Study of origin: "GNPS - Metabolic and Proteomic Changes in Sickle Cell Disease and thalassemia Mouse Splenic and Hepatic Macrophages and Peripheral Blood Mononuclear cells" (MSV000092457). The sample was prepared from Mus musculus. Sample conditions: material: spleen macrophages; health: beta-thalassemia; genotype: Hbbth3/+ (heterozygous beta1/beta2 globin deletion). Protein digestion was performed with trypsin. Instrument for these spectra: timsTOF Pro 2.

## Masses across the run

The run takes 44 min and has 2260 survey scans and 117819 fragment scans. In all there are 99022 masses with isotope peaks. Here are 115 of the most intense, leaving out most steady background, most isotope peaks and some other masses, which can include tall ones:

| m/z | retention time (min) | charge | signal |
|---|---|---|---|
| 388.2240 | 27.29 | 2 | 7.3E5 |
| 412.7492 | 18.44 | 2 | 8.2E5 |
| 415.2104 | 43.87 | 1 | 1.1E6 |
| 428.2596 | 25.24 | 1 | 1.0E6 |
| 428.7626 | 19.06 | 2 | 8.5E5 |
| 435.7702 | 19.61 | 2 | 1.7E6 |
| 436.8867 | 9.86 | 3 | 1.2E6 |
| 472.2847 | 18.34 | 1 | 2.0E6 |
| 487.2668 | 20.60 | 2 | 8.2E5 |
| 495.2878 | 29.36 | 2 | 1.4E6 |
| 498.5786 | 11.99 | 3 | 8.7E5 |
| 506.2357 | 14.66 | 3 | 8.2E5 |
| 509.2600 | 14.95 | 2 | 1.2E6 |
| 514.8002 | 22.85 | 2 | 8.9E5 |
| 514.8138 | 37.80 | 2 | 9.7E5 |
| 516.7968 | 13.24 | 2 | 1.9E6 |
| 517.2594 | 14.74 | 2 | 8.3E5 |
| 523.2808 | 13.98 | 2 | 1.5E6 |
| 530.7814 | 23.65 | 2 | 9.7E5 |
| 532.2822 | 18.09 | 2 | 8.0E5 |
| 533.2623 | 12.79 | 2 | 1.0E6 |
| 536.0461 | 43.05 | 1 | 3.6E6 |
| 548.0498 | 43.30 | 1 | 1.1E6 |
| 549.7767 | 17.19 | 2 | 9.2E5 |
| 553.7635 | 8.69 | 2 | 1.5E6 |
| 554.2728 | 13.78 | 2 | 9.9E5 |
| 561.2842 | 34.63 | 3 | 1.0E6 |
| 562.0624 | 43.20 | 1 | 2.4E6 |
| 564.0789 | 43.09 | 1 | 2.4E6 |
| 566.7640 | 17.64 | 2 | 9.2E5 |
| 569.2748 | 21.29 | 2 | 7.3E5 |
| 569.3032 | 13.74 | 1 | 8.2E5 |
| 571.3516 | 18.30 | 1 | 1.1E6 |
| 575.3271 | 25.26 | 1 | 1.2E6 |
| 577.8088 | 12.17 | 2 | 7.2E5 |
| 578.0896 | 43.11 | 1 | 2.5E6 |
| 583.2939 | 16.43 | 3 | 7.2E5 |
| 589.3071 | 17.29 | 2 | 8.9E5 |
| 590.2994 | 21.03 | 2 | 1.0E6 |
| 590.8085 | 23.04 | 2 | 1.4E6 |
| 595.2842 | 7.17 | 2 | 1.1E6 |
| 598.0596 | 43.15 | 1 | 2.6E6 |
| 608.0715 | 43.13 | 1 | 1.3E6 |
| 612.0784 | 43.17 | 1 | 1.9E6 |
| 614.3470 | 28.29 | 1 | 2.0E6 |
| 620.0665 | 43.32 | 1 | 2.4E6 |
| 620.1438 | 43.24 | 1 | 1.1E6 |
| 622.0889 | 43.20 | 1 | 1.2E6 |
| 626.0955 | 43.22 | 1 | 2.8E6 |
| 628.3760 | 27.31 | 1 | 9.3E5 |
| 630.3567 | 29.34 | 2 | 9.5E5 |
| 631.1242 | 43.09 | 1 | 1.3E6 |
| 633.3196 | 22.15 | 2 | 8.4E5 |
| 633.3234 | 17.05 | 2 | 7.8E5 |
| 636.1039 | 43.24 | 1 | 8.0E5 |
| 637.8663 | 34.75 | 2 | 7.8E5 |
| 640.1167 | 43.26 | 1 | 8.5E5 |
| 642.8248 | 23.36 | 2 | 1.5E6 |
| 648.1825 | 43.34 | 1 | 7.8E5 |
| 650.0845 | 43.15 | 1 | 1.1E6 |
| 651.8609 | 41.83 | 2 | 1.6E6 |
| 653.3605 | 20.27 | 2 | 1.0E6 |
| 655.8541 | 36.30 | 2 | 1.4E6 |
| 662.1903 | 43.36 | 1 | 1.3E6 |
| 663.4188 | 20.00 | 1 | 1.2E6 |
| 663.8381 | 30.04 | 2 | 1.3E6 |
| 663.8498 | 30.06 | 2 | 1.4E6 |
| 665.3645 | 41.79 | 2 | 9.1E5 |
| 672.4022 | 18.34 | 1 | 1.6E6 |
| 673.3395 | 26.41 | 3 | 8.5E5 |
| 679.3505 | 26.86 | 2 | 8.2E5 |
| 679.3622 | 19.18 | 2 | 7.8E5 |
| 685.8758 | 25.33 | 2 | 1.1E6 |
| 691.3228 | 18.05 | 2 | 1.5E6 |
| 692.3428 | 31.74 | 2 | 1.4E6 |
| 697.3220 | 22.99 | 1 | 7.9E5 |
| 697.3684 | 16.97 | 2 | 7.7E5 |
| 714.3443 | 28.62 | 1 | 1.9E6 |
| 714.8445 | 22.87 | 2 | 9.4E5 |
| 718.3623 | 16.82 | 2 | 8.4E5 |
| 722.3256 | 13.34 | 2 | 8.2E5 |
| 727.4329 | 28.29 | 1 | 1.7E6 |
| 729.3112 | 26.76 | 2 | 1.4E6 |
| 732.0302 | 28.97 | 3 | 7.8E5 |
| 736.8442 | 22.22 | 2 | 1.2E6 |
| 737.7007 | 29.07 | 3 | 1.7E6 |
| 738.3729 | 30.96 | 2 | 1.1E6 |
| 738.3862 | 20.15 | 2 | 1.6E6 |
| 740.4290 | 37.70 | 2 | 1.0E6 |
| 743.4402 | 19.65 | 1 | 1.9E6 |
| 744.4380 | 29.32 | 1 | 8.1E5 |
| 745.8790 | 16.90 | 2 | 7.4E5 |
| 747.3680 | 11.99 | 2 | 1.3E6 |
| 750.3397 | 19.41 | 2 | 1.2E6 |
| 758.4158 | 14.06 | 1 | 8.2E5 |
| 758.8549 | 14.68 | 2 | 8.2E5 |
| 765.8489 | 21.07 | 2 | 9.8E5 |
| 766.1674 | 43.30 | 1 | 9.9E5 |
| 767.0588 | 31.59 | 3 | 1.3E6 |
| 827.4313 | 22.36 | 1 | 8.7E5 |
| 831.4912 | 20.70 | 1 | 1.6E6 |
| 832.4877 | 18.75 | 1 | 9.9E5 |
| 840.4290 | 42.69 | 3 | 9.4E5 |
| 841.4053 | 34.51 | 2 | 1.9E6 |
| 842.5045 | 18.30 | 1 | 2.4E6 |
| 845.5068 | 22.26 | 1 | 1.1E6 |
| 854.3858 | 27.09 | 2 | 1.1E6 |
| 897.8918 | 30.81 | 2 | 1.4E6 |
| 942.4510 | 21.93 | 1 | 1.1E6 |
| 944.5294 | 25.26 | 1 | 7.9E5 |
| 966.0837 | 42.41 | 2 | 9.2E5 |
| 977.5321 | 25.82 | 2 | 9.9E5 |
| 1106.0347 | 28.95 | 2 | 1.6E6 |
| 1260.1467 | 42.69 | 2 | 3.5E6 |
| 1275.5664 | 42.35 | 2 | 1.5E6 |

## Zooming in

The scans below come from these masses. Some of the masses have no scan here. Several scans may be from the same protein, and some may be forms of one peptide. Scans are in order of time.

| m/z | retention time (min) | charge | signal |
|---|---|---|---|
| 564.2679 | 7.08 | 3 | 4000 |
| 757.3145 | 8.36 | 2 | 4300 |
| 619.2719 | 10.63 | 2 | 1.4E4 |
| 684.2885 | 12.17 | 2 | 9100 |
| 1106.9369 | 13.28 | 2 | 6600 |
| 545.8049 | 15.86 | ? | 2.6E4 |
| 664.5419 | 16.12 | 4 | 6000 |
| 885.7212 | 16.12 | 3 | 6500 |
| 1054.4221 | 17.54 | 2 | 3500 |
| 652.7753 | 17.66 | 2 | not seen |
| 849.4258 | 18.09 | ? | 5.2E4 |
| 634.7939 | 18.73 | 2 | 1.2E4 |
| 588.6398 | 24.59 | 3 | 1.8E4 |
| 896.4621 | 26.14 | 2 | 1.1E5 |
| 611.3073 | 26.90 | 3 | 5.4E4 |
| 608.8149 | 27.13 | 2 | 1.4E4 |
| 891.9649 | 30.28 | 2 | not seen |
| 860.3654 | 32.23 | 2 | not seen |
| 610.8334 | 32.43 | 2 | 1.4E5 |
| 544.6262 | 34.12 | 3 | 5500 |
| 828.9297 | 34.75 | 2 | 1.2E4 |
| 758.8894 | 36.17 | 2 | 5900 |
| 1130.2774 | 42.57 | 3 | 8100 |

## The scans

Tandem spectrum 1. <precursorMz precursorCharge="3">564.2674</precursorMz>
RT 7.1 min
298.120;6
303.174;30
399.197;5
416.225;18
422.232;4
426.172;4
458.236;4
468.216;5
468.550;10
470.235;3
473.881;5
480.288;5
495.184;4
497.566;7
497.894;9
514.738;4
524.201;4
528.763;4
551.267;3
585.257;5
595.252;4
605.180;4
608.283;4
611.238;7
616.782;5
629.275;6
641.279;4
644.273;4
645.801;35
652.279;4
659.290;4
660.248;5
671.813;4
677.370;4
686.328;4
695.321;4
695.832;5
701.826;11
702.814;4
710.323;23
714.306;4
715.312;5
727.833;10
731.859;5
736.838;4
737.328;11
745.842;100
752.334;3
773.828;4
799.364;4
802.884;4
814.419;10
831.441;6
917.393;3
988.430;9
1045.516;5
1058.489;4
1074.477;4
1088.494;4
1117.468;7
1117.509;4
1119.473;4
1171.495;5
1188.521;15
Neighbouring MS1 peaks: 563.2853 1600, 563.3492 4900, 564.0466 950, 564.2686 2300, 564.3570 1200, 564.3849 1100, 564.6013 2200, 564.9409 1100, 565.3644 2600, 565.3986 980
Explained peaks: 303.174 (y2 +QR); 831.441 (y6); 416.225 (y6^2); 645.801 (y10^2); 710.323 (y11^2 +E); 473.881 (y11^3); 745.842 (y12^2 +A); 497.566 (y12^3); 1117.509 (b10); 814.419 (y6-17); 1058.489 (y8-17); 736.838 (y12-18^2); 737.328 (y12-17^2)
What it could be:
#1 SLAESQEDKERDQR, 0.90

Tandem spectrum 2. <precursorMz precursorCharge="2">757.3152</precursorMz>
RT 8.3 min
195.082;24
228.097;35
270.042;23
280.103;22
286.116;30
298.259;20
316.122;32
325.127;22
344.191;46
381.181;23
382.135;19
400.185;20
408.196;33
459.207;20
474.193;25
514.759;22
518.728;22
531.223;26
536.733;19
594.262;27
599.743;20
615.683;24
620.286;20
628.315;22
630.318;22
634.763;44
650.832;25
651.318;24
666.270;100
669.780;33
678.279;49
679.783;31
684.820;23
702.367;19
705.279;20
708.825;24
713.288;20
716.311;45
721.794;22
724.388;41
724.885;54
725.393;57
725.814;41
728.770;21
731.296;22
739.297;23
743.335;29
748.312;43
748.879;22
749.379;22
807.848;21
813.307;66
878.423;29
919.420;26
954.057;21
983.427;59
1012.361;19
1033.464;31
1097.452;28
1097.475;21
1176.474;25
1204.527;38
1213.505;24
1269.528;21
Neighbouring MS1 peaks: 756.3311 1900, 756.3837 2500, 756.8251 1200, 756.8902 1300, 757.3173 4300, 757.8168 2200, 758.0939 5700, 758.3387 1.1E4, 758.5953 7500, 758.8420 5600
Explained peaks: 408.196 (y3 +M[+15.9949]NK); 666.270 (y5 +EE); 813.307 (y6 +M[+15.9949]); 983.427 (y8 +GL); 1097.452 (y10 +GG); 634.763 (y13^2 +GGG); 678.279 (y14^2 +S); 721.794 (y15^2 +S); 474.193 (b7); 531.223 (b8 +G); 344.191 (y3-64); 919.420 (y8-64); 1033.464 (y10-64); 1204.527 (y13-64); 713.288 (y15-17^2); 228.097 (b3-18); 748.312 (parent-18^2)
What it could be:
#1 ASSGGGGGGLM[+15.9949]EEM[+15.9949]NK, 0.99

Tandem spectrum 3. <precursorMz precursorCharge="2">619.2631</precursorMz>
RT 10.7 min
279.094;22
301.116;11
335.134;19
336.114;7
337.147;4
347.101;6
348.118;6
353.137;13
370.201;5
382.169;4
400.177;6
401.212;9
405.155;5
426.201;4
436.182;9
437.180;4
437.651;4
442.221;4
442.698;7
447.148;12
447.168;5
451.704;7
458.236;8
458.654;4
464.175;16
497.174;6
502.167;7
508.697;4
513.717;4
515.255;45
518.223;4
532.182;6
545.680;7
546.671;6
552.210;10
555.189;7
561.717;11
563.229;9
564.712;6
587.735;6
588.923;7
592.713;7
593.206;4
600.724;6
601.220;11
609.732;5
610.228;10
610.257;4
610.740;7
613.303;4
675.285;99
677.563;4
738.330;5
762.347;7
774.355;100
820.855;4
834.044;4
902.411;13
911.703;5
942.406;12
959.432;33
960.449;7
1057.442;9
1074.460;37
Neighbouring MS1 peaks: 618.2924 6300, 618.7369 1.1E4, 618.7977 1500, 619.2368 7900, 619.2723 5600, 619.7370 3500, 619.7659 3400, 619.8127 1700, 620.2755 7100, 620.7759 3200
Explained peaks: 401.212 (y3 +PER); 458.236 (y4 +G); 515.255 (y5 +G); 675.285 (y6 +C[+57.0215]); 774.355 (y7 +V); 902.411 (y8 +Q); 451.704 (y8^2); 959.432 (y9 +G); 1074.460 (y10 +D); 279.094 (b2 +YD); 336.114 (b3 +G); 464.175 (b4 +Q); 442.698 (y8-18^2); 942.406 (y9-17); 1057.442 (y10-17); 447.148 (b4-17); 436.182 (a4); 610.257 (parent-18^2)
What it could be:
#1 YDGQVC[+57.0215]GGPER, 0.99

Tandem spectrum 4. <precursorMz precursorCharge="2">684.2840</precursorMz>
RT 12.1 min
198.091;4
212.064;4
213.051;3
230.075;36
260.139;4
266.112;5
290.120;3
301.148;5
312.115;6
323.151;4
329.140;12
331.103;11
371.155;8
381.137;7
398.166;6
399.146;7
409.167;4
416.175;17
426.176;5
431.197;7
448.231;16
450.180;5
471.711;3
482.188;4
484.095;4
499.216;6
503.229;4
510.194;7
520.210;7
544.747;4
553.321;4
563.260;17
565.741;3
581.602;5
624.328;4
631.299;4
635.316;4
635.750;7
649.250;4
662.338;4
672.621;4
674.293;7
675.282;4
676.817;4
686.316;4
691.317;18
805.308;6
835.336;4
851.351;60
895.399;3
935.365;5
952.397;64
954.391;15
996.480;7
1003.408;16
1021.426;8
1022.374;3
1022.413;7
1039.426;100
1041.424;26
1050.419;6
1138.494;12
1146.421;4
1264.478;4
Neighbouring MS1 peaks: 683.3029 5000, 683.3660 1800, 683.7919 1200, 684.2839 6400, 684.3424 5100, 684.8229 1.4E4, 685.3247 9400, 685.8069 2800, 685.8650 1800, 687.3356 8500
Explained peaks: 448.231 (y3 +C[+57.0215]IR); 563.260 (y4 +D); 691.317 (y5 +Q); 851.351 (y6 +C[+57.0215]); 426.176 (y6^2); 952.397 (y7 +T); 1039.426 (y8 +S); 520.210 (y8^2); 1138.494 (y9 +V); 230.075 (b2 +DN); 329.140 (b3 +V); 416.175 (b4 +S); 805.308 (b7 +TC[+57.0215]Q); 431.197 (y3-17); 674.293 (y5-17); 935.365 (y7-17); 1021.426 (y8-18); 1022.413 (y8-17); 212.064 (b2-18); 213.051 (b2-17); 312.115 (b3-17); 398.166 (b4-18); 399.146 (b4-17); 499.216 (b5-18); 301.148 (a3); 675.282 (parent-18^2)
What it could be:
#1 DNVSTC[+57.0215]QDC[+57.0215]IR, 0.99

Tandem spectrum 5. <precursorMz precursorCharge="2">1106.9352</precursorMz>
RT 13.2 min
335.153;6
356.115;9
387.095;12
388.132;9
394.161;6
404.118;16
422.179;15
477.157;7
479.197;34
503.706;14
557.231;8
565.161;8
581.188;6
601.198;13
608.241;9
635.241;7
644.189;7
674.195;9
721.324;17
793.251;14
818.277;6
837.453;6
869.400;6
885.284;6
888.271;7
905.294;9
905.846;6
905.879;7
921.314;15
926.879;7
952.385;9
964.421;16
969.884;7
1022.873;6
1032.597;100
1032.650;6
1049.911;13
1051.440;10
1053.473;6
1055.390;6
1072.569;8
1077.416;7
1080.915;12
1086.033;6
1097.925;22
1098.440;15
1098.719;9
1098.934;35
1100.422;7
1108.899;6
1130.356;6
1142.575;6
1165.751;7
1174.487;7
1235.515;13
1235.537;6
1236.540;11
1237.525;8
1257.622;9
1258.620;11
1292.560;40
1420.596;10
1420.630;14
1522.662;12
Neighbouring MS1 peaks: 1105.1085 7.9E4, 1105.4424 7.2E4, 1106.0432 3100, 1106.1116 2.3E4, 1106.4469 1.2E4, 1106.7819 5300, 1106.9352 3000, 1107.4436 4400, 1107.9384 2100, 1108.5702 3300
Explained peaks: 335.153 (y2 +C[+57.0215]R); 422.179 (y3 +S); 479.197 (y4 +G); 608.241 (y5 +E); 721.324 (y6 +L); 964.421 (y8 +QD); 1051.440 (y9 +S); 1235.537 (y11 +PS); 1292.560 (y12 +G); 1420.596 (y13 +Q); 969.884 (y17^2); 1049.911 (y18^2 +C[+57.0215]); 404.118 (b3 +NC[+57.0215]E); 793.251 (b6 +C[+57.0215]QT); 921.314 (b7 +Q); 387.095 (b3-17); 674.195 (b5-18); 1097.925 (parent-18^2); 1098.440 (parent-17^2); 1098.934 (parent-17^2 13C)
What it could be:
#1 NC[+57.0215]EC[+57.0215]QTQGPSSQDLEGSC[+57.0215]R, 0.99

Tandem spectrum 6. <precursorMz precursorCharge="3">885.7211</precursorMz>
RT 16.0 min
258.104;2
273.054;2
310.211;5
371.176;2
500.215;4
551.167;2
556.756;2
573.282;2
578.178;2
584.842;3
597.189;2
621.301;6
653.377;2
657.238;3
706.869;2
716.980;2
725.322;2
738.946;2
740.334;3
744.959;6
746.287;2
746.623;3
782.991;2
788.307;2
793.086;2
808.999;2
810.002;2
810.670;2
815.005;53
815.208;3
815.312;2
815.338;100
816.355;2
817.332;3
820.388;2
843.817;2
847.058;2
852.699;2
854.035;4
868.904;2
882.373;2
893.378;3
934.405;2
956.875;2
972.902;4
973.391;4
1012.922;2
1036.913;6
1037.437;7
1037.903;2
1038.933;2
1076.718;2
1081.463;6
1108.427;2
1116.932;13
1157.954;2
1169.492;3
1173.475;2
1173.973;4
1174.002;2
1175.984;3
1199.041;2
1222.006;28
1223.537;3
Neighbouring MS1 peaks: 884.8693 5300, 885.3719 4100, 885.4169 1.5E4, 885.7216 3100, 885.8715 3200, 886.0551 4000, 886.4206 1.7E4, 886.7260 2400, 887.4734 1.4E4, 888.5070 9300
Explained peaks: 621.301 (y6); 1036.913 (y17^2); 1116.932 (y18^2 +C[+57.0215]); 1173.475 (y19^2 +L); 1222.006 (y20^2 +P); 815.005 (y20^3); 852.699 (y21^3 +L); 310.211 (b3 +VLP); 1108.427 (y18-17^2); 815.338 (y20^3 13C); 1173.973 (y19^2 13C)
What it could be:
#1 VLPLC[+57.0215]EC[+57.0215]QC[+57.0215]QEQSQHHSLC[+57.0215]GGK, 0.60
#2 another sequence or form, 0.40

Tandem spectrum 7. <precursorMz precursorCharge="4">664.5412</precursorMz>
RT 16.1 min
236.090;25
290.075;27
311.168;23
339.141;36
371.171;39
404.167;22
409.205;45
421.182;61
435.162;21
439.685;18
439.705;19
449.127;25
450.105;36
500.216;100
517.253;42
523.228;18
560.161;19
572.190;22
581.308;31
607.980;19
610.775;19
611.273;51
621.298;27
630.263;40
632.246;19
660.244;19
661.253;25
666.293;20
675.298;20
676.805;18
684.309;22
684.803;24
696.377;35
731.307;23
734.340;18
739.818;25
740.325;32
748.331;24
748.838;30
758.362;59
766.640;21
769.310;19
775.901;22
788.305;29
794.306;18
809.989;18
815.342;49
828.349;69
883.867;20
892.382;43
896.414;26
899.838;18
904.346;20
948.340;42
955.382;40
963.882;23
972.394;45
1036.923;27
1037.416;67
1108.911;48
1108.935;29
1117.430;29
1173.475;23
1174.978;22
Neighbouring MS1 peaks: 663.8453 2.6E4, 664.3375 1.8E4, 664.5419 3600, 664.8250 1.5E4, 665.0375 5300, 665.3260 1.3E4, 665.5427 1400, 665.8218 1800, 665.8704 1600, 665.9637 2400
Explained peaks: 421.182 (y4); 621.298 (y6 +SL); 758.362 (y7 +H); 684.309 (y12^2); 748.331 (y13^2 +Q); 828.349 (y14^2 +C[+57.0215]); 892.382 (y15^2 +Q); 972.394 (y16^2 +C[+57.0215]); 1036.923 (y17^2 +E); 1173.475 (y19^2 +LC[+57.0215]); 404.167 (y4-17); 517.253 (y5-17); 371.171 (y7-17^2); 439.705 (y8-17^2); 610.775 (y11-18^2); 611.273 (y11-17^2); 675.298 (y12-18^2); 739.818 (y13-17^2); 883.867 (y15-17^2); 963.882 (y16-17^2); 449.127 (int C[+57.0215]QC[+57.0215]); 500.216 (int PLC[+57.0215]E); 660.244 (int PLC[+57.0215]EC[+57.0215]); 788.305 (int PLC[+57.0215]EC[+57.0215]Q); 740.325 (y13-17^2 13C); 748.838 (y13^2 13C); 1037.416 (y17^2 13C)
What it could be:
#1 VLPLC[+57.0215]EC[+57.0215]QC[+57.0215]QEQSQHHSLC[+57.0215]GGK, 0.90

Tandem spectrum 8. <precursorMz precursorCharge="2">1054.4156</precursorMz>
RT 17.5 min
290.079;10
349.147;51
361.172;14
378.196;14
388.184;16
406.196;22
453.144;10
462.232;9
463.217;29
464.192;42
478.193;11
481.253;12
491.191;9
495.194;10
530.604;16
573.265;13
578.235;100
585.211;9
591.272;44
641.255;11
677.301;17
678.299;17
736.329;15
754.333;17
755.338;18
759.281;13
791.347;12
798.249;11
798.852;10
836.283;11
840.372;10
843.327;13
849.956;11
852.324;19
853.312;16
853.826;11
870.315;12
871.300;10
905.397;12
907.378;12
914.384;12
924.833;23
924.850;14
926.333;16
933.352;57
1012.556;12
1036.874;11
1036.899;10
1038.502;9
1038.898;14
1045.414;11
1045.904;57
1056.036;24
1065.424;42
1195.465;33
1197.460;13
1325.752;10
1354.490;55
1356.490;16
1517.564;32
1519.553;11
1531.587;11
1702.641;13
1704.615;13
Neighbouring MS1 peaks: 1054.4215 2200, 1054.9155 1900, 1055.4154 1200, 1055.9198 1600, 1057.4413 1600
Explained peaks: 464.192 (y3 +C[+57.0215]ER); 578.235 (y4 +N); 677.301 (y5 +V); 791.347 (y6 +N); 905.397 (y7 +N); 1065.424 (y8 +C[+57.0215]); 1354.490 (y10 +C[+57.0215]E); 1517.564 (y11 +Y); 759.281 (y11^2); 1702.641 (y13 +GQ); 933.352 (y14^2 +Y); 406.196 (b3 +EIY); 463.217 (b4 +G); 591.272 (b5 +Q); 754.333 (b6 +Y); 914.384 (b7 +C[+57.0215]); 924.833 (y14-17^2); 388.184 (b3-18); 573.265 (b5-18); 736.329 (b6-18); 378.196 (a3); 1045.414 (parent-18^2); 1045.904 (parent-17^2); 290.079 (int C[+57.0215]E); 453.144 (int YC[+57.0215]E); 462.232 (int IYGQ)
What it could be:
#1 EIYGQYC[+57.0215]EC[+57.0215]NNVNC[+57.0215]ER, 0.99

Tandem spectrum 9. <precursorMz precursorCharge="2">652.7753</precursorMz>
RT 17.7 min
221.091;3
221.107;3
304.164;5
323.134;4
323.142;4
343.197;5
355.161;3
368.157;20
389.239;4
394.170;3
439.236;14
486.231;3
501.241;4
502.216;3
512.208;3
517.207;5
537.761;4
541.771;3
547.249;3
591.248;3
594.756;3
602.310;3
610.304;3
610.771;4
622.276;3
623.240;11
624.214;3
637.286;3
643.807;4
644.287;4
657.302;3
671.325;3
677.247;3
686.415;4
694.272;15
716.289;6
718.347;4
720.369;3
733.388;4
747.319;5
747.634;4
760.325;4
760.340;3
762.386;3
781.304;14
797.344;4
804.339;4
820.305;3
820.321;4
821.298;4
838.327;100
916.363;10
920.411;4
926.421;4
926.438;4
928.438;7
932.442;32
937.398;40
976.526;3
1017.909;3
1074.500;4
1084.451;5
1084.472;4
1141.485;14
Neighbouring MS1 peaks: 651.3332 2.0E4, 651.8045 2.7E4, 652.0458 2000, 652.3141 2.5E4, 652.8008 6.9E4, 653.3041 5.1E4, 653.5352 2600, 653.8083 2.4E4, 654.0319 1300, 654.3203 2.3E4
Explained peaks: 623.240 (y4); 694.272 (y5 +A); 781.304 (y6 +S); 838.327 (y7 +G); 937.398 (y8 +V); 1084.472 (y9 +F); 1141.485 (y10 +G); 221.091 (b2 +YG); 368.157 (b3 +F); 677.247 (y5-17); 820.321 (y7-18); 821.298 (y7-17); 304.164 (int GFV)
What it could be:
#1 YGFVGSAC[+57.0215]QC[+57.0215]R, 0.99

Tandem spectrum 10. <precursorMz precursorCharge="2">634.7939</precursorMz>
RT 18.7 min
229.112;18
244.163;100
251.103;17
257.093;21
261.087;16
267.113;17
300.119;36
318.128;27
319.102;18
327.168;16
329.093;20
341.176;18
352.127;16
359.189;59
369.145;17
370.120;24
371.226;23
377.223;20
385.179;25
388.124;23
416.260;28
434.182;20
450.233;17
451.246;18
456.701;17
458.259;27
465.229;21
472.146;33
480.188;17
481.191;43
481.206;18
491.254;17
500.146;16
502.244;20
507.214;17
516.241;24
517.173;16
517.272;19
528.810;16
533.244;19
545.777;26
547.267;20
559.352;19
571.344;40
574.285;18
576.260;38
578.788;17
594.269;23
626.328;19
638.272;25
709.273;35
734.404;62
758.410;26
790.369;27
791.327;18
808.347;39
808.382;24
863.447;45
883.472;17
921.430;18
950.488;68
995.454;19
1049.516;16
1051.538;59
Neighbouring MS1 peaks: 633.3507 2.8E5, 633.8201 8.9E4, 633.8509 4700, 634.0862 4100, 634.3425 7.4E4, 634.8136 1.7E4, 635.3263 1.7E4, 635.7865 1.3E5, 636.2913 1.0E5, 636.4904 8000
Explained peaks: 244.163 (y2 +PK); 359.189 (y3 +D); 458.259 (y4 +V); 571.344 (y5 +L); 734.404 (y6 +Y); 863.447 (y7 +E); 950.488 (y8 +S); 1051.538 (y9 +T); 319.102 (b3 +GC[+57.0215]T); 341.176 (y3-18); 517.272 (y9-18^2); 388.124 (b4-18); 517.173 (b5-18); 300.119 (int TSE-18); 318.128 (int TSE); 481.191 (int TSEY)
What it could be:
#1 GC[+57.0215]TSEYLVDPK, 0.99

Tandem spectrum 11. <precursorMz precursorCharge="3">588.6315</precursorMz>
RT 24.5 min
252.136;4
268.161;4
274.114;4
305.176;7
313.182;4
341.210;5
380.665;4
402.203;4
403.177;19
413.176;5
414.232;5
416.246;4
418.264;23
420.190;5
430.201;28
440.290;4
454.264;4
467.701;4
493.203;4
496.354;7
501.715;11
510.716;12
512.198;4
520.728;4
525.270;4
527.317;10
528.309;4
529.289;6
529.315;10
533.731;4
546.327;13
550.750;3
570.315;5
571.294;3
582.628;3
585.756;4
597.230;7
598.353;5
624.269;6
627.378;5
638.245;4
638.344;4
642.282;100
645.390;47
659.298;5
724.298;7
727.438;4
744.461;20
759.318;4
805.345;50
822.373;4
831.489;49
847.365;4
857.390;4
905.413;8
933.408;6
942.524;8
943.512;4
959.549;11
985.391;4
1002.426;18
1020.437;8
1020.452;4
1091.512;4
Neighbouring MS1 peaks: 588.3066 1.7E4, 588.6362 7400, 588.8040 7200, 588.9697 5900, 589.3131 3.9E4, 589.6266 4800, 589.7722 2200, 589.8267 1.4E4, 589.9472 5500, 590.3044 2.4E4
Explained peaks: 418.264 (y4); 546.327 (y5 +Q); 645.390 (y6 +V); 744.461 (y7 +V); 831.489 (y8 +S); 416.246 (y8^2); 959.549 (y9 +Q); 430.201 (b4); 642.282 (b6 +PD); 805.345 (b7 +Y); 403.177 (b7^2); 933.408 (b8 +Q); 1020.437 (b9 +S); 510.716 (b9^2); 528.309 (y5-18); 529.289 (y5-17); 627.378 (y6-18); 727.438 (y7-17); 942.524 (y9-17); 413.176 (b4-17); 624.269 (b6-18); 1002.426 (b9-18); 501.715 (b9-18^2); 905.413 (a8); 582.628 (parent-18^3); 414.232 (int QSVV)
What it could be:
#1 SRGEPDYQSVVQLASK, 0.99

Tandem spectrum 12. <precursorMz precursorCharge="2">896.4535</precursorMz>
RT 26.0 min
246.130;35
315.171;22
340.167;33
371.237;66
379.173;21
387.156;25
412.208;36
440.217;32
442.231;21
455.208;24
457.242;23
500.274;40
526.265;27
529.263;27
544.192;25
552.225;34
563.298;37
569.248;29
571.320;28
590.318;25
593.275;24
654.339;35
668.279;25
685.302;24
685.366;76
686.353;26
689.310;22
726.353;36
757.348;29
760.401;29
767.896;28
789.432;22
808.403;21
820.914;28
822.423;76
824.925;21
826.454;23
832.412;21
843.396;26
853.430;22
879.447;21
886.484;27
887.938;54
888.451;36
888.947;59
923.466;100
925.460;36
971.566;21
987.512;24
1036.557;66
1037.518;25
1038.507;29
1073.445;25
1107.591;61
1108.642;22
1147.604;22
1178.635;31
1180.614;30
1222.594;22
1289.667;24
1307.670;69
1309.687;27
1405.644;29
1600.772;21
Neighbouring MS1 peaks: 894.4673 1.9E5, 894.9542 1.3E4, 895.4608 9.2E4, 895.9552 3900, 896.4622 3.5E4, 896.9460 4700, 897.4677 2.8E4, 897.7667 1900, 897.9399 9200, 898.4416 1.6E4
Explained peaks: 371.237 (y3 +VPR); 500.274 (y4 +E); 571.320 (y5 +A); 685.366 (y6 +N); 822.423 (y7 +H); 923.466 (y8 +T); 1036.557 (y9 +L); 1107.591 (y10 +A); 1178.635 (y11 +A); 1307.670 (y12 +E); 654.339 (y12^2); 767.896 (y14^2 +NL); 832.412 (y15^2 +E); 685.302 (b7); 1289.667 (y12-18); 668.279 (b7-17); 1600.772 (b16-17); 887.938 (parent-17^2)
What it could be:
#1 GAENLEAALTHNAEVPR, 0.99

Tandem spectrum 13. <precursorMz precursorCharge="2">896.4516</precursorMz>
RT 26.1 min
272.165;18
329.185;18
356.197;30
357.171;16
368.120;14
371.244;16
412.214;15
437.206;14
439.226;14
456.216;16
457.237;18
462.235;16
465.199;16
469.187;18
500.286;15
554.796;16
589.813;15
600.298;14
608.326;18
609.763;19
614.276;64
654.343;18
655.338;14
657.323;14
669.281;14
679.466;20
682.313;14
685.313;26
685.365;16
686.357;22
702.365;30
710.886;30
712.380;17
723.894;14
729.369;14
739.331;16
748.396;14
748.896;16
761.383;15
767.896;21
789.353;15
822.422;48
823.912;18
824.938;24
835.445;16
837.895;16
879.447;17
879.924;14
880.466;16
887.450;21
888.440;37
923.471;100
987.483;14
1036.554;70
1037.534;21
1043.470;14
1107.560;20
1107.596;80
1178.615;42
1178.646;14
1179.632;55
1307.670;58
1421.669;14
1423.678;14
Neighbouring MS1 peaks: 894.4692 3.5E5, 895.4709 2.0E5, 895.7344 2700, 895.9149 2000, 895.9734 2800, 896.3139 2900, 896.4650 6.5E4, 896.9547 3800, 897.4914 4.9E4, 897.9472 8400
Same precursor as scan 12 and at about the same time. Recurring here: scan 12's y7, y8, y9, y10, y11, y12, y12^2 and y14^2.
Explained peaks: 371.244 (y3 +VPR); 500.286 (y4 +E); 685.365 (y6 +NA); 822.422 (y7 +H); 923.471 (y8 +T); 462.235 (y8^2); 1036.554 (y9 +L); 1107.596 (y10 +A); 1178.615 (y11 +A); 589.813 (y11^2); 1307.670 (y12 +E); 654.343 (y12^2); 710.886 (y13^2 +L); 767.896 (y14^2 +N); 614.276 (b6); 685.313 (b7 +A); 1107.560 (b11); 1421.669 (b14 +NAE); 702.365 (y13-17^2); 823.912 (y15-17^2); 739.331 (b8-17); 657.323 (a7); 887.450 (parent-18^2)
What it could be:
#1 GAENLEAALTHNAEVPR, 0.99

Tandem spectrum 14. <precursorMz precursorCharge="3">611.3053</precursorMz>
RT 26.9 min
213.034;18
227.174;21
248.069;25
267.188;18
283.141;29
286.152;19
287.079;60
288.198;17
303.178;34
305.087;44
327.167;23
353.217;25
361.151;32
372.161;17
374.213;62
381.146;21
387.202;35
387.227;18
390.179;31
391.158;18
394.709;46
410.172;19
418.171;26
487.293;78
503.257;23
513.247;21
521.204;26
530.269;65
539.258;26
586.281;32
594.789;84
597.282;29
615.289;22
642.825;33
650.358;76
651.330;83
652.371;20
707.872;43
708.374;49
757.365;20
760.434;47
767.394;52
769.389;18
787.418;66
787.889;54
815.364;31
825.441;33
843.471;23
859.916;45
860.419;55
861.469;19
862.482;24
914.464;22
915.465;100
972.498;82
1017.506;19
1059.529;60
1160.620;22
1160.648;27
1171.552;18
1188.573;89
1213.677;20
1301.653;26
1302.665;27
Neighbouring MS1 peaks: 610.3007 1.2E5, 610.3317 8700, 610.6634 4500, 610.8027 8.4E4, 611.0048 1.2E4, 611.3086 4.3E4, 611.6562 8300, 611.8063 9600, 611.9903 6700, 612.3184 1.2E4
Explained peaks: 303.178 (y3 +AGR); 374.213 (y4 +A); 487.293 (y5 +L); 650.358 (y6 +Y); 787.418 (y7 +H); 972.498 (y9 +GQ); 1059.529 (y10 +S); 530.269 (y10^2); 1188.573 (y11 +E); 594.789 (y11^2); 1301.653 (y12 +L); 651.330 (y12^2); 707.872 (y13^2 +L); 787.889 (y14^2 +C[+57.0215]); 859.916 (y16^2 +GS); 418.171 (b4); 860.419 (b8); 286.152 (y3-17); 1171.552 (y11-17); 586.281 (y11-17^2); 513.247 (b5-18); 390.179 (a4); 227.174 (int LL); 248.069 (int SC[+57.0215]); 361.151 (int SC[+57.0215]L); 387.202 (int C[+57.0215]LL); 708.374 (y13^2 13C); 1302.665 (y12 13C)
What it could be:
#1 LGSC[+57.0215]LLESGQHYLAAGR, 0.99

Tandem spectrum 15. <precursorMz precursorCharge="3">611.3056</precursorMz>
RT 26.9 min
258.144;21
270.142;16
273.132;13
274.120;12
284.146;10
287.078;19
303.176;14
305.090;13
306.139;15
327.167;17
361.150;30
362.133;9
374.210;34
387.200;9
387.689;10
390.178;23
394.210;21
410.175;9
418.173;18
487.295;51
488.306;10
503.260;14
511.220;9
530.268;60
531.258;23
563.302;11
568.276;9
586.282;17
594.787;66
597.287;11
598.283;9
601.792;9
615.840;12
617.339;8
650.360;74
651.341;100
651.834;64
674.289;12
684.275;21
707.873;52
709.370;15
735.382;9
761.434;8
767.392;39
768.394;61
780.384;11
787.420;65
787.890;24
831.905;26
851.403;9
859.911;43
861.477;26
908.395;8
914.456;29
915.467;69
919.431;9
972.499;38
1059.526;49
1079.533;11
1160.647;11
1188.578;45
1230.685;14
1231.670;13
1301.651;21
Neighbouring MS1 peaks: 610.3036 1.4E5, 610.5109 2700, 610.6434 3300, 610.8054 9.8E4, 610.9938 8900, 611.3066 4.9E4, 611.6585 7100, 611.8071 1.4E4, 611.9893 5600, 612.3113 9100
The same precursor as scan 14 and at about the same time. The peaks in common include that scan's y10^2, y11, y11^2, y12, y12^2, y13^2, y14^2 and y16^2.
Explained peaks: 303.176 (y3 +AGR); 374.210 (y4 +A); 487.295 (y5 +L); 650.360 (y6 +Y); 787.420 (y7 +H); 394.210 (y7^2); 915.467 (y8 +Q); 972.499 (y9 +G); 1059.526 (y10 +S); 530.268 (y10^2); 1188.578 (y11 +E); 594.787 (y11^2); 1301.651 (y12 +L); 651.341 (y12^2); 707.873 (y13^2 +L); 787.890 (y14^2 +C[+57.0215]); 859.911 (y16^2 +GS); 258.144 (b3 +LGS); 418.173 (b4 +C[+57.0215]); 531.258 (b5 +L); 586.282 (y11-17^2); 851.403 (y16-17^2); 390.178 (a4); 503.260 (a5); 274.120 (int C[+57.0215]L); 287.078 (int GSC[+57.0215]-18); 305.090 (int GSC[+57.0215]); 361.150 (int SC[+57.0215]L); 410.175 (int SGQH)
What it could be:
#1 LGSC[+57.0215]LLESGQHYLAAGR, 0.99

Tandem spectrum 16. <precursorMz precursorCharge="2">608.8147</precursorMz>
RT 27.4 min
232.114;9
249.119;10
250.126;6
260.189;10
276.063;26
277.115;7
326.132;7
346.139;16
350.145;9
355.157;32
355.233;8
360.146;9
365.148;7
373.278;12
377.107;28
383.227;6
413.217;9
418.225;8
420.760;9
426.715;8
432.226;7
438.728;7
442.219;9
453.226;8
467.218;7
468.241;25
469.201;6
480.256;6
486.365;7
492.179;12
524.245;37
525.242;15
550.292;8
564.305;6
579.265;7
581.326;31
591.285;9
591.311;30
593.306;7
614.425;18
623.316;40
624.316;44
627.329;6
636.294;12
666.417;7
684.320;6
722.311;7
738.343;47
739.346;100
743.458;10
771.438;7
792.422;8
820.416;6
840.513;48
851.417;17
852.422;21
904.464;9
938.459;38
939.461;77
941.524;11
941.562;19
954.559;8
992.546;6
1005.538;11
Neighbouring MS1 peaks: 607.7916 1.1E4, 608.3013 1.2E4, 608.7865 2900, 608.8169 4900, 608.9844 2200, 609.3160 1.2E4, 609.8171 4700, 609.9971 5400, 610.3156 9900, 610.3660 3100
Explained peaks: 373.278 (y3 +LLK); 486.365 (y4 +L); 614.425 (y5 +Q); 743.458 (y6 +E); 840.513 (y7 +P); 420.760 (y7^2); 941.562 (y8 +T); 276.063 (b2 +C[+57.0215]D); 377.107 (b3 +T)
What it could be:
#1 C[+57.0215]DTPEQLLLK, 0.99

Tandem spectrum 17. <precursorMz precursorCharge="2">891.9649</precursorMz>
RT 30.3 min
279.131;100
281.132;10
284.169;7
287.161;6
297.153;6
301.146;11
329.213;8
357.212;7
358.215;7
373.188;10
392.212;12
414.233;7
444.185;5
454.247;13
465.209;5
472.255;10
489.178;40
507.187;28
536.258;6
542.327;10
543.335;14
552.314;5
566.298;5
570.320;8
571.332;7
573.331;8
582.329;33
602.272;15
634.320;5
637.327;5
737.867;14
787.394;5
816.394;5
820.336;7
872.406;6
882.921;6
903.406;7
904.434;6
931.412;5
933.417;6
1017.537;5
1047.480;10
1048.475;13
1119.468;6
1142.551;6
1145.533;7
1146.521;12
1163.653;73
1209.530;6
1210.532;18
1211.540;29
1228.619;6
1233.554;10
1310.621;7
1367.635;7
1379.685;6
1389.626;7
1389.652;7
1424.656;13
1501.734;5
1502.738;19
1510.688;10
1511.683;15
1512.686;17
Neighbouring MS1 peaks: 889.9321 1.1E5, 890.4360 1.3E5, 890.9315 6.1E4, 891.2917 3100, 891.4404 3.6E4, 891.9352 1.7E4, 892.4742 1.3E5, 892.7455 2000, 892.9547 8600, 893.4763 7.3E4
Explained peaks: 1163.653 (y11); 582.329 (y11^2); 507.187 (b4); 1379.685 (b12); 573.331 (y11-18^2); 489.178 (b4-18); 602.272 (b5-18); 357.212 (int VTGV)
What it could be:
#1 C[+39.9949]VYTIPAHQNLVTGVK, 0.35
#2 another sequence or form, 0.65

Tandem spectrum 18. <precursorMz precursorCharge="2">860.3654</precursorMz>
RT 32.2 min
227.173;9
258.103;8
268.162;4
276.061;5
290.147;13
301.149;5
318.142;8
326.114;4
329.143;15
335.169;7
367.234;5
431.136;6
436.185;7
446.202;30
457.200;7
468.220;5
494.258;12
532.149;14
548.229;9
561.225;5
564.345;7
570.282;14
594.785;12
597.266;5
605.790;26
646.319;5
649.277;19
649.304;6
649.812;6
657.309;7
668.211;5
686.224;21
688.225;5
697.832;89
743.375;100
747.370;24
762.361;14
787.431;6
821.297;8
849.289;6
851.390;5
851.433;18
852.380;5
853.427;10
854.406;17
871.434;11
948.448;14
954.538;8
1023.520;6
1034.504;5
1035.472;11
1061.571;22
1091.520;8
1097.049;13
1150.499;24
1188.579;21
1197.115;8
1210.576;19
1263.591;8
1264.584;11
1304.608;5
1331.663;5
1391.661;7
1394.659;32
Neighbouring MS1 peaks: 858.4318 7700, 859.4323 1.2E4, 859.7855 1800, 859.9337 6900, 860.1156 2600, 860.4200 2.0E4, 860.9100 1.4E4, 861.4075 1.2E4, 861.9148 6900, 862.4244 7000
Explained peaks: 436.185 (y3 +C[+57.0215]EK); 646.319 (y5 +PL); 743.375 (y6 +P); 871.434 (y7 +Q); 1034.504 (y8 +Y); 1091.520 (y9 +G); 1188.579 (y10 +P); 594.785 (y10^2); 532.149 (b4); 686.224 (b6 +PG); 849.289 (b7 +Y); 853.427 (y7-18); 854.406 (y7-17); 668.211 (b6-18); 821.297 (a7); 318.142 (int PGY); 446.202 (int PGYQ); 597.266 (int PPLC[+57.0215]E)
What it could be:
#1 C[+39.9949]LC[+57.0215]DPGYQPPLC[+57.0215]EK, 0.70
#2 another sequence or form, 0.30

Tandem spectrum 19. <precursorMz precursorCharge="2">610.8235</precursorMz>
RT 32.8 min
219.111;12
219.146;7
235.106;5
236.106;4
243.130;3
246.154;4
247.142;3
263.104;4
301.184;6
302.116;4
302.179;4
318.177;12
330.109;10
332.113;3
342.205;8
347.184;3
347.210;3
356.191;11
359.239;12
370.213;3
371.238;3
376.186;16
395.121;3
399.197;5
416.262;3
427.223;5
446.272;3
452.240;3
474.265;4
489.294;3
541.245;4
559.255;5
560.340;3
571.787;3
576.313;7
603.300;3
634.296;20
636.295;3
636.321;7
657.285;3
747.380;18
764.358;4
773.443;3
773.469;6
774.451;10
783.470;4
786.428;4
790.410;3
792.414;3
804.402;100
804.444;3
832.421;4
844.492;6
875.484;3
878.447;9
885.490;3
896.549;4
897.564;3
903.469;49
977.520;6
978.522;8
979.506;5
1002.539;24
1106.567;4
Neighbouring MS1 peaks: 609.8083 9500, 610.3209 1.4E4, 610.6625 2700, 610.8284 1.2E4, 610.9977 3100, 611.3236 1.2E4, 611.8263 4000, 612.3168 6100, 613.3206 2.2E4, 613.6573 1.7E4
Explained peaks: 246.154 (y2 +AR); 359.239 (y3 +L); 634.296 (y5 +C[+57.0215]D); 804.402 (y7 +GI); 903.469 (y8 +V); 452.240 (y8^2); 1002.539 (y9 +V); 219.111 (b2 +AF); 318.177 (b3 +V); 474.265 (b5 +VG); 747.380 (b7 +IC[+57.0215]); 446.272 (a5); 247.142 (int FV)
What it could be:
#1 AFVVGIC[+57.0215]DLAR, 0.99

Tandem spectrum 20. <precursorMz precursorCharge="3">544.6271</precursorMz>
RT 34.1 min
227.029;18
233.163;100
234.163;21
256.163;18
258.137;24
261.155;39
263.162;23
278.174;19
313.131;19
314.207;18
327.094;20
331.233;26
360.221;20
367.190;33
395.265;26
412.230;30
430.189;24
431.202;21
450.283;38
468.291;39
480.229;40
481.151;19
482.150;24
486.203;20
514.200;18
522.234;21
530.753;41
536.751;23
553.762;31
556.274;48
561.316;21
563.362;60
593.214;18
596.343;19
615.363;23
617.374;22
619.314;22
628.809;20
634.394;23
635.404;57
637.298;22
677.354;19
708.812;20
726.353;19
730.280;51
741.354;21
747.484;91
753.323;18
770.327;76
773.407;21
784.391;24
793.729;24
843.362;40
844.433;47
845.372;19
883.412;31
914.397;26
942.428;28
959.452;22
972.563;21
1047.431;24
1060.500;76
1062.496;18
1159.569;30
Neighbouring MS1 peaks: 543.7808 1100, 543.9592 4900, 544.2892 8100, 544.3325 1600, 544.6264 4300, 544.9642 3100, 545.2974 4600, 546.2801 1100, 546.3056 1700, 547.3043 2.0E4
Explained peaks: 331.233 (y3 +LAK); 468.291 (y4 +H); 615.363 (y5 +F); 844.433 (y7 +ND); 959.452 (y8 +D); 480.229 (y8^2); 1060.500 (y9 +T); 530.753 (y9^2); 1159.569 (y10 +V); 261.155 (b2 +FL); 360.221 (b3 +V); 314.207 (y3-17); 450.283 (y4-18); 942.428 (y8-17); 522.234 (y9-17^2); 677.354 (y12-18^2); 233.163 (a2); 430.189 (int VTDN); 514.200 (int NDFH)
What it could be:
#1 FLVLVTDNDFHLAK, 0.99

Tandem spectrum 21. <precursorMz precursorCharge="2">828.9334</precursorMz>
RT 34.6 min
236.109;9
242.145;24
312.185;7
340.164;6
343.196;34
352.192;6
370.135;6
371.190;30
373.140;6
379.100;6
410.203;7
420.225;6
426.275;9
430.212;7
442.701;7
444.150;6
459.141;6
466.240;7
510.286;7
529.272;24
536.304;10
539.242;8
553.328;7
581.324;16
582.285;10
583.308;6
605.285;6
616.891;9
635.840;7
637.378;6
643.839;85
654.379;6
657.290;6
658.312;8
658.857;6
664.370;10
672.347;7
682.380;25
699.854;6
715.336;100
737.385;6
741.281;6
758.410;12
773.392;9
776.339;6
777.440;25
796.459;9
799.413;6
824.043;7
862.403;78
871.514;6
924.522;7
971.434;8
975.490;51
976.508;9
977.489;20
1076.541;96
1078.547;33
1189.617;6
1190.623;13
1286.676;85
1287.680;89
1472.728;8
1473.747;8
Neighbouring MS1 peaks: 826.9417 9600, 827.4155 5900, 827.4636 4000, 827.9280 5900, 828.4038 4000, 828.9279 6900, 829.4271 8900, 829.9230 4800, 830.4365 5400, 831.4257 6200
Explained peaks: 529.272 (y5); 658.312 (y6 +E); 715.336 (y7 +G); 862.403 (y8 +F); 975.490 (y9 +L); 1076.541 (y10 +T); 1189.617 (y11 +I); 1286.676 (y12 +P); 643.839 (y12^2); 1472.728 (y14 +GE); 371.190 (b4); 581.324 (b6 +PI); 682.380 (b7 +T); 699.854 (y13-17^2); 664.370 (b7-18); 777.440 (b8-18); 924.522 (b9-18); 343.196 (a4); 654.379 (a7); 1287.680 (y12 13C)
What it could be:
#1 ALGEPITLFGEGPAER, 0.99

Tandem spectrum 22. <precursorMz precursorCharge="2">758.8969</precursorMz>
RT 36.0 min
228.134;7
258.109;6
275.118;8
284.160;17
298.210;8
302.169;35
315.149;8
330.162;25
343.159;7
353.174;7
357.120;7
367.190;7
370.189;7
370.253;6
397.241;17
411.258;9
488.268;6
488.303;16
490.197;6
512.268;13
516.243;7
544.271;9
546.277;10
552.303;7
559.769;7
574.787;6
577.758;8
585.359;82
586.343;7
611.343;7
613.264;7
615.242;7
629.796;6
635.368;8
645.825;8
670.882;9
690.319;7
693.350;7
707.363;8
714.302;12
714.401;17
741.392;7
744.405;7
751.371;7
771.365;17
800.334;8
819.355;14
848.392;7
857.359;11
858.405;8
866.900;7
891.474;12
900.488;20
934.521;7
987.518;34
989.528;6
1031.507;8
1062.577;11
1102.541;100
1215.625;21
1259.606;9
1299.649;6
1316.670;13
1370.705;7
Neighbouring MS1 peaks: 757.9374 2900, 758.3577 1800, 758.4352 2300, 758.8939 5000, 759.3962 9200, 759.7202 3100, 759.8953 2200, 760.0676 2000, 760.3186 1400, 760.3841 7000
Explained peaks: 488.303 (y4); 585.359 (y5 +P); 714.401 (y6 +E); 900.488 (y7 +W); 987.518 (y8 +S); 1102.541 (y9 +D); 1215.625 (y10 +L); 1316.670 (y11 +T); 302.169 (b3 +SLT); 1370.705 (b12); 1299.649 (y11-17); 284.160 (b3-18); 397.241 (b4-18); 512.268 (b5-18)
What it could be:
#1 SLTLDSWEPELVK, 0.99

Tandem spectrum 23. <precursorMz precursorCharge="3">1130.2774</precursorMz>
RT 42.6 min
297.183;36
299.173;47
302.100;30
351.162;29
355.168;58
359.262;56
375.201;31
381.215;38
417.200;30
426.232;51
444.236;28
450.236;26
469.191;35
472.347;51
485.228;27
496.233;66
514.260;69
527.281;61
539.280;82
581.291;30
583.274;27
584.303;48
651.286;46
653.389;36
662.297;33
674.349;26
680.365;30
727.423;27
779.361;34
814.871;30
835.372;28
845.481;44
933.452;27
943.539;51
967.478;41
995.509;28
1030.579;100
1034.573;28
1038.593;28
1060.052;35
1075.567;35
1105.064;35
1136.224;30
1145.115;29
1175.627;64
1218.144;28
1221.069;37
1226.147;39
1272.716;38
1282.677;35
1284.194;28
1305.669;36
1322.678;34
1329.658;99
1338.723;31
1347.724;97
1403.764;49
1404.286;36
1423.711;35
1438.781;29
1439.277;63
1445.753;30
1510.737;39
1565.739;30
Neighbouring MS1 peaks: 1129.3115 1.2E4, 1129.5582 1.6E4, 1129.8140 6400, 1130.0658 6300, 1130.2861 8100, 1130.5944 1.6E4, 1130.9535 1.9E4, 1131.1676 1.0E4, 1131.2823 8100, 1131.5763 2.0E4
Explained peaks: 359.262 (y3 +VIK); 472.347 (y4 +I); 943.539 (y9); 1030.579 (y10 +S); 1075.567 (y19^2); 1175.627 (y21^2 +TV); 1226.147 (y22^2 +T); 1282.677 (y23^2 +L); 1438.781 (y26^2 +AIQ); 584.303 (b6); 1423.711 (b26^2); 496.233 (b5-17); 680.365 (b7-17); 299.173 (int NLA); 302.100 (int DDA); 1439.277 (y26^2 13C)
What it could be:
#1 VADNLAIQLTTVTEDKYEILQSVDDAAIVIK, 0.90

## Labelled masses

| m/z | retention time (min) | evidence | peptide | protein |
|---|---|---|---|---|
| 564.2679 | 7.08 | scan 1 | SLAESQEDKERDQR | Itgb2l |
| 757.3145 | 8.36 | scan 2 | ASSGGGGGGLM[+15.9949]EEM[+15.9949]NK | Evl |
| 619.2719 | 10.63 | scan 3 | YDGQVC[+57.0215]GGPER | Itgb2l |
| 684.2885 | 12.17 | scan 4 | DNVSTC[+57.0215]QDC[+57.0215]IR | Itgb2l |
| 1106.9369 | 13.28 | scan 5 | NC[+57.0215]EC[+57.0215]QTQGPSSQDLEGSC[+57.0215]R | Itgb2l |
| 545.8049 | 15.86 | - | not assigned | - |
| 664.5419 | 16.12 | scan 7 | VLPLC[+57.0215]EC[+57.0215]QC[+57.0215]QEQSQHHSLC[+57.0215]GGK | Itgb2l |
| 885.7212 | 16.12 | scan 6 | VLPLC[+57.0215]EC[+57.0215]QC[+57.0215]QEQSQHHSLC[+57.0215]GGK (uncertain) | Itgb2l, if the peptide is right |
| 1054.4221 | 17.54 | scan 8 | EIYGQYC[+57.0215]EC[+57.0215]NNVNC[+57.0215]ER | Itgb2l |
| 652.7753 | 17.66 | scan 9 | YGFVGSAC[+57.0215]QC[+57.0215]R | Itgb2l |
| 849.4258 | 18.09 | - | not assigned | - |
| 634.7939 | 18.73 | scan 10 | GC[+57.0215]TSEYLVDPK | Itgb2l |
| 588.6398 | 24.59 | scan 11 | SRGEPDYQSVVQLASK | Itgb2l |
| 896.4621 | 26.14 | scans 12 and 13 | GAENLEAALTHNAEVPR | Acap1 |
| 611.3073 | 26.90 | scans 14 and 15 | LGSC[+57.0215]LLESGQHYLAAGR | Acap1 |
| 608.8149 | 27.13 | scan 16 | C[+57.0215]DTPEQLLLK | Itgb2l |
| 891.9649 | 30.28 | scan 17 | C[+39.9949]VYTIPAHQNLVTGVK (only a guess) | Prpf4, if the peptide is right |
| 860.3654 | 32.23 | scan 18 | C[+39.9949]LC[+57.0215]DPGYQPPLC[+57.0215]EK (uncertain) | Itgb2l, if the peptide is right |
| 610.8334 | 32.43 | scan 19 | AFVVGIC[+57.0215]DLAR | Acap1 |
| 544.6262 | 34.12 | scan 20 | FLVLVTDNDFHLAK | Itgb2l |
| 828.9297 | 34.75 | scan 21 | ALGEPITLFGEGPAER | Prpf4 |
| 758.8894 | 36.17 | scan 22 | SLTLDSWEPELVK | Acap1 |
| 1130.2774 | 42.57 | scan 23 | VADNLAIQLTTVTEDKYEILQSVDDAAIVIK | Ilf3 |

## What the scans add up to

- Scans 1, 3, 4, 5, 7, 8, 9, 10, 11, 16 and 20: 11 peptides of Integrin beta-2-like protein (Itgb2l, Q3UV74). These scans cover residues 28-38, 62-96, 230-243, 267-282, 413-434, 452-470, 500-526 and 538-548 of its 738 residues. Scans 6 and 18 may belong here too.
- Scans 12, 13, 14, 15, 19 and 22: 4 peptides of Arf-GAP with coiled-coil, ANK repeat and PH domain-containing protein 1 (Acap1, Q8K2H4). These scans cover residues 41-68, 130-146 and 459-471 of its 740 residues.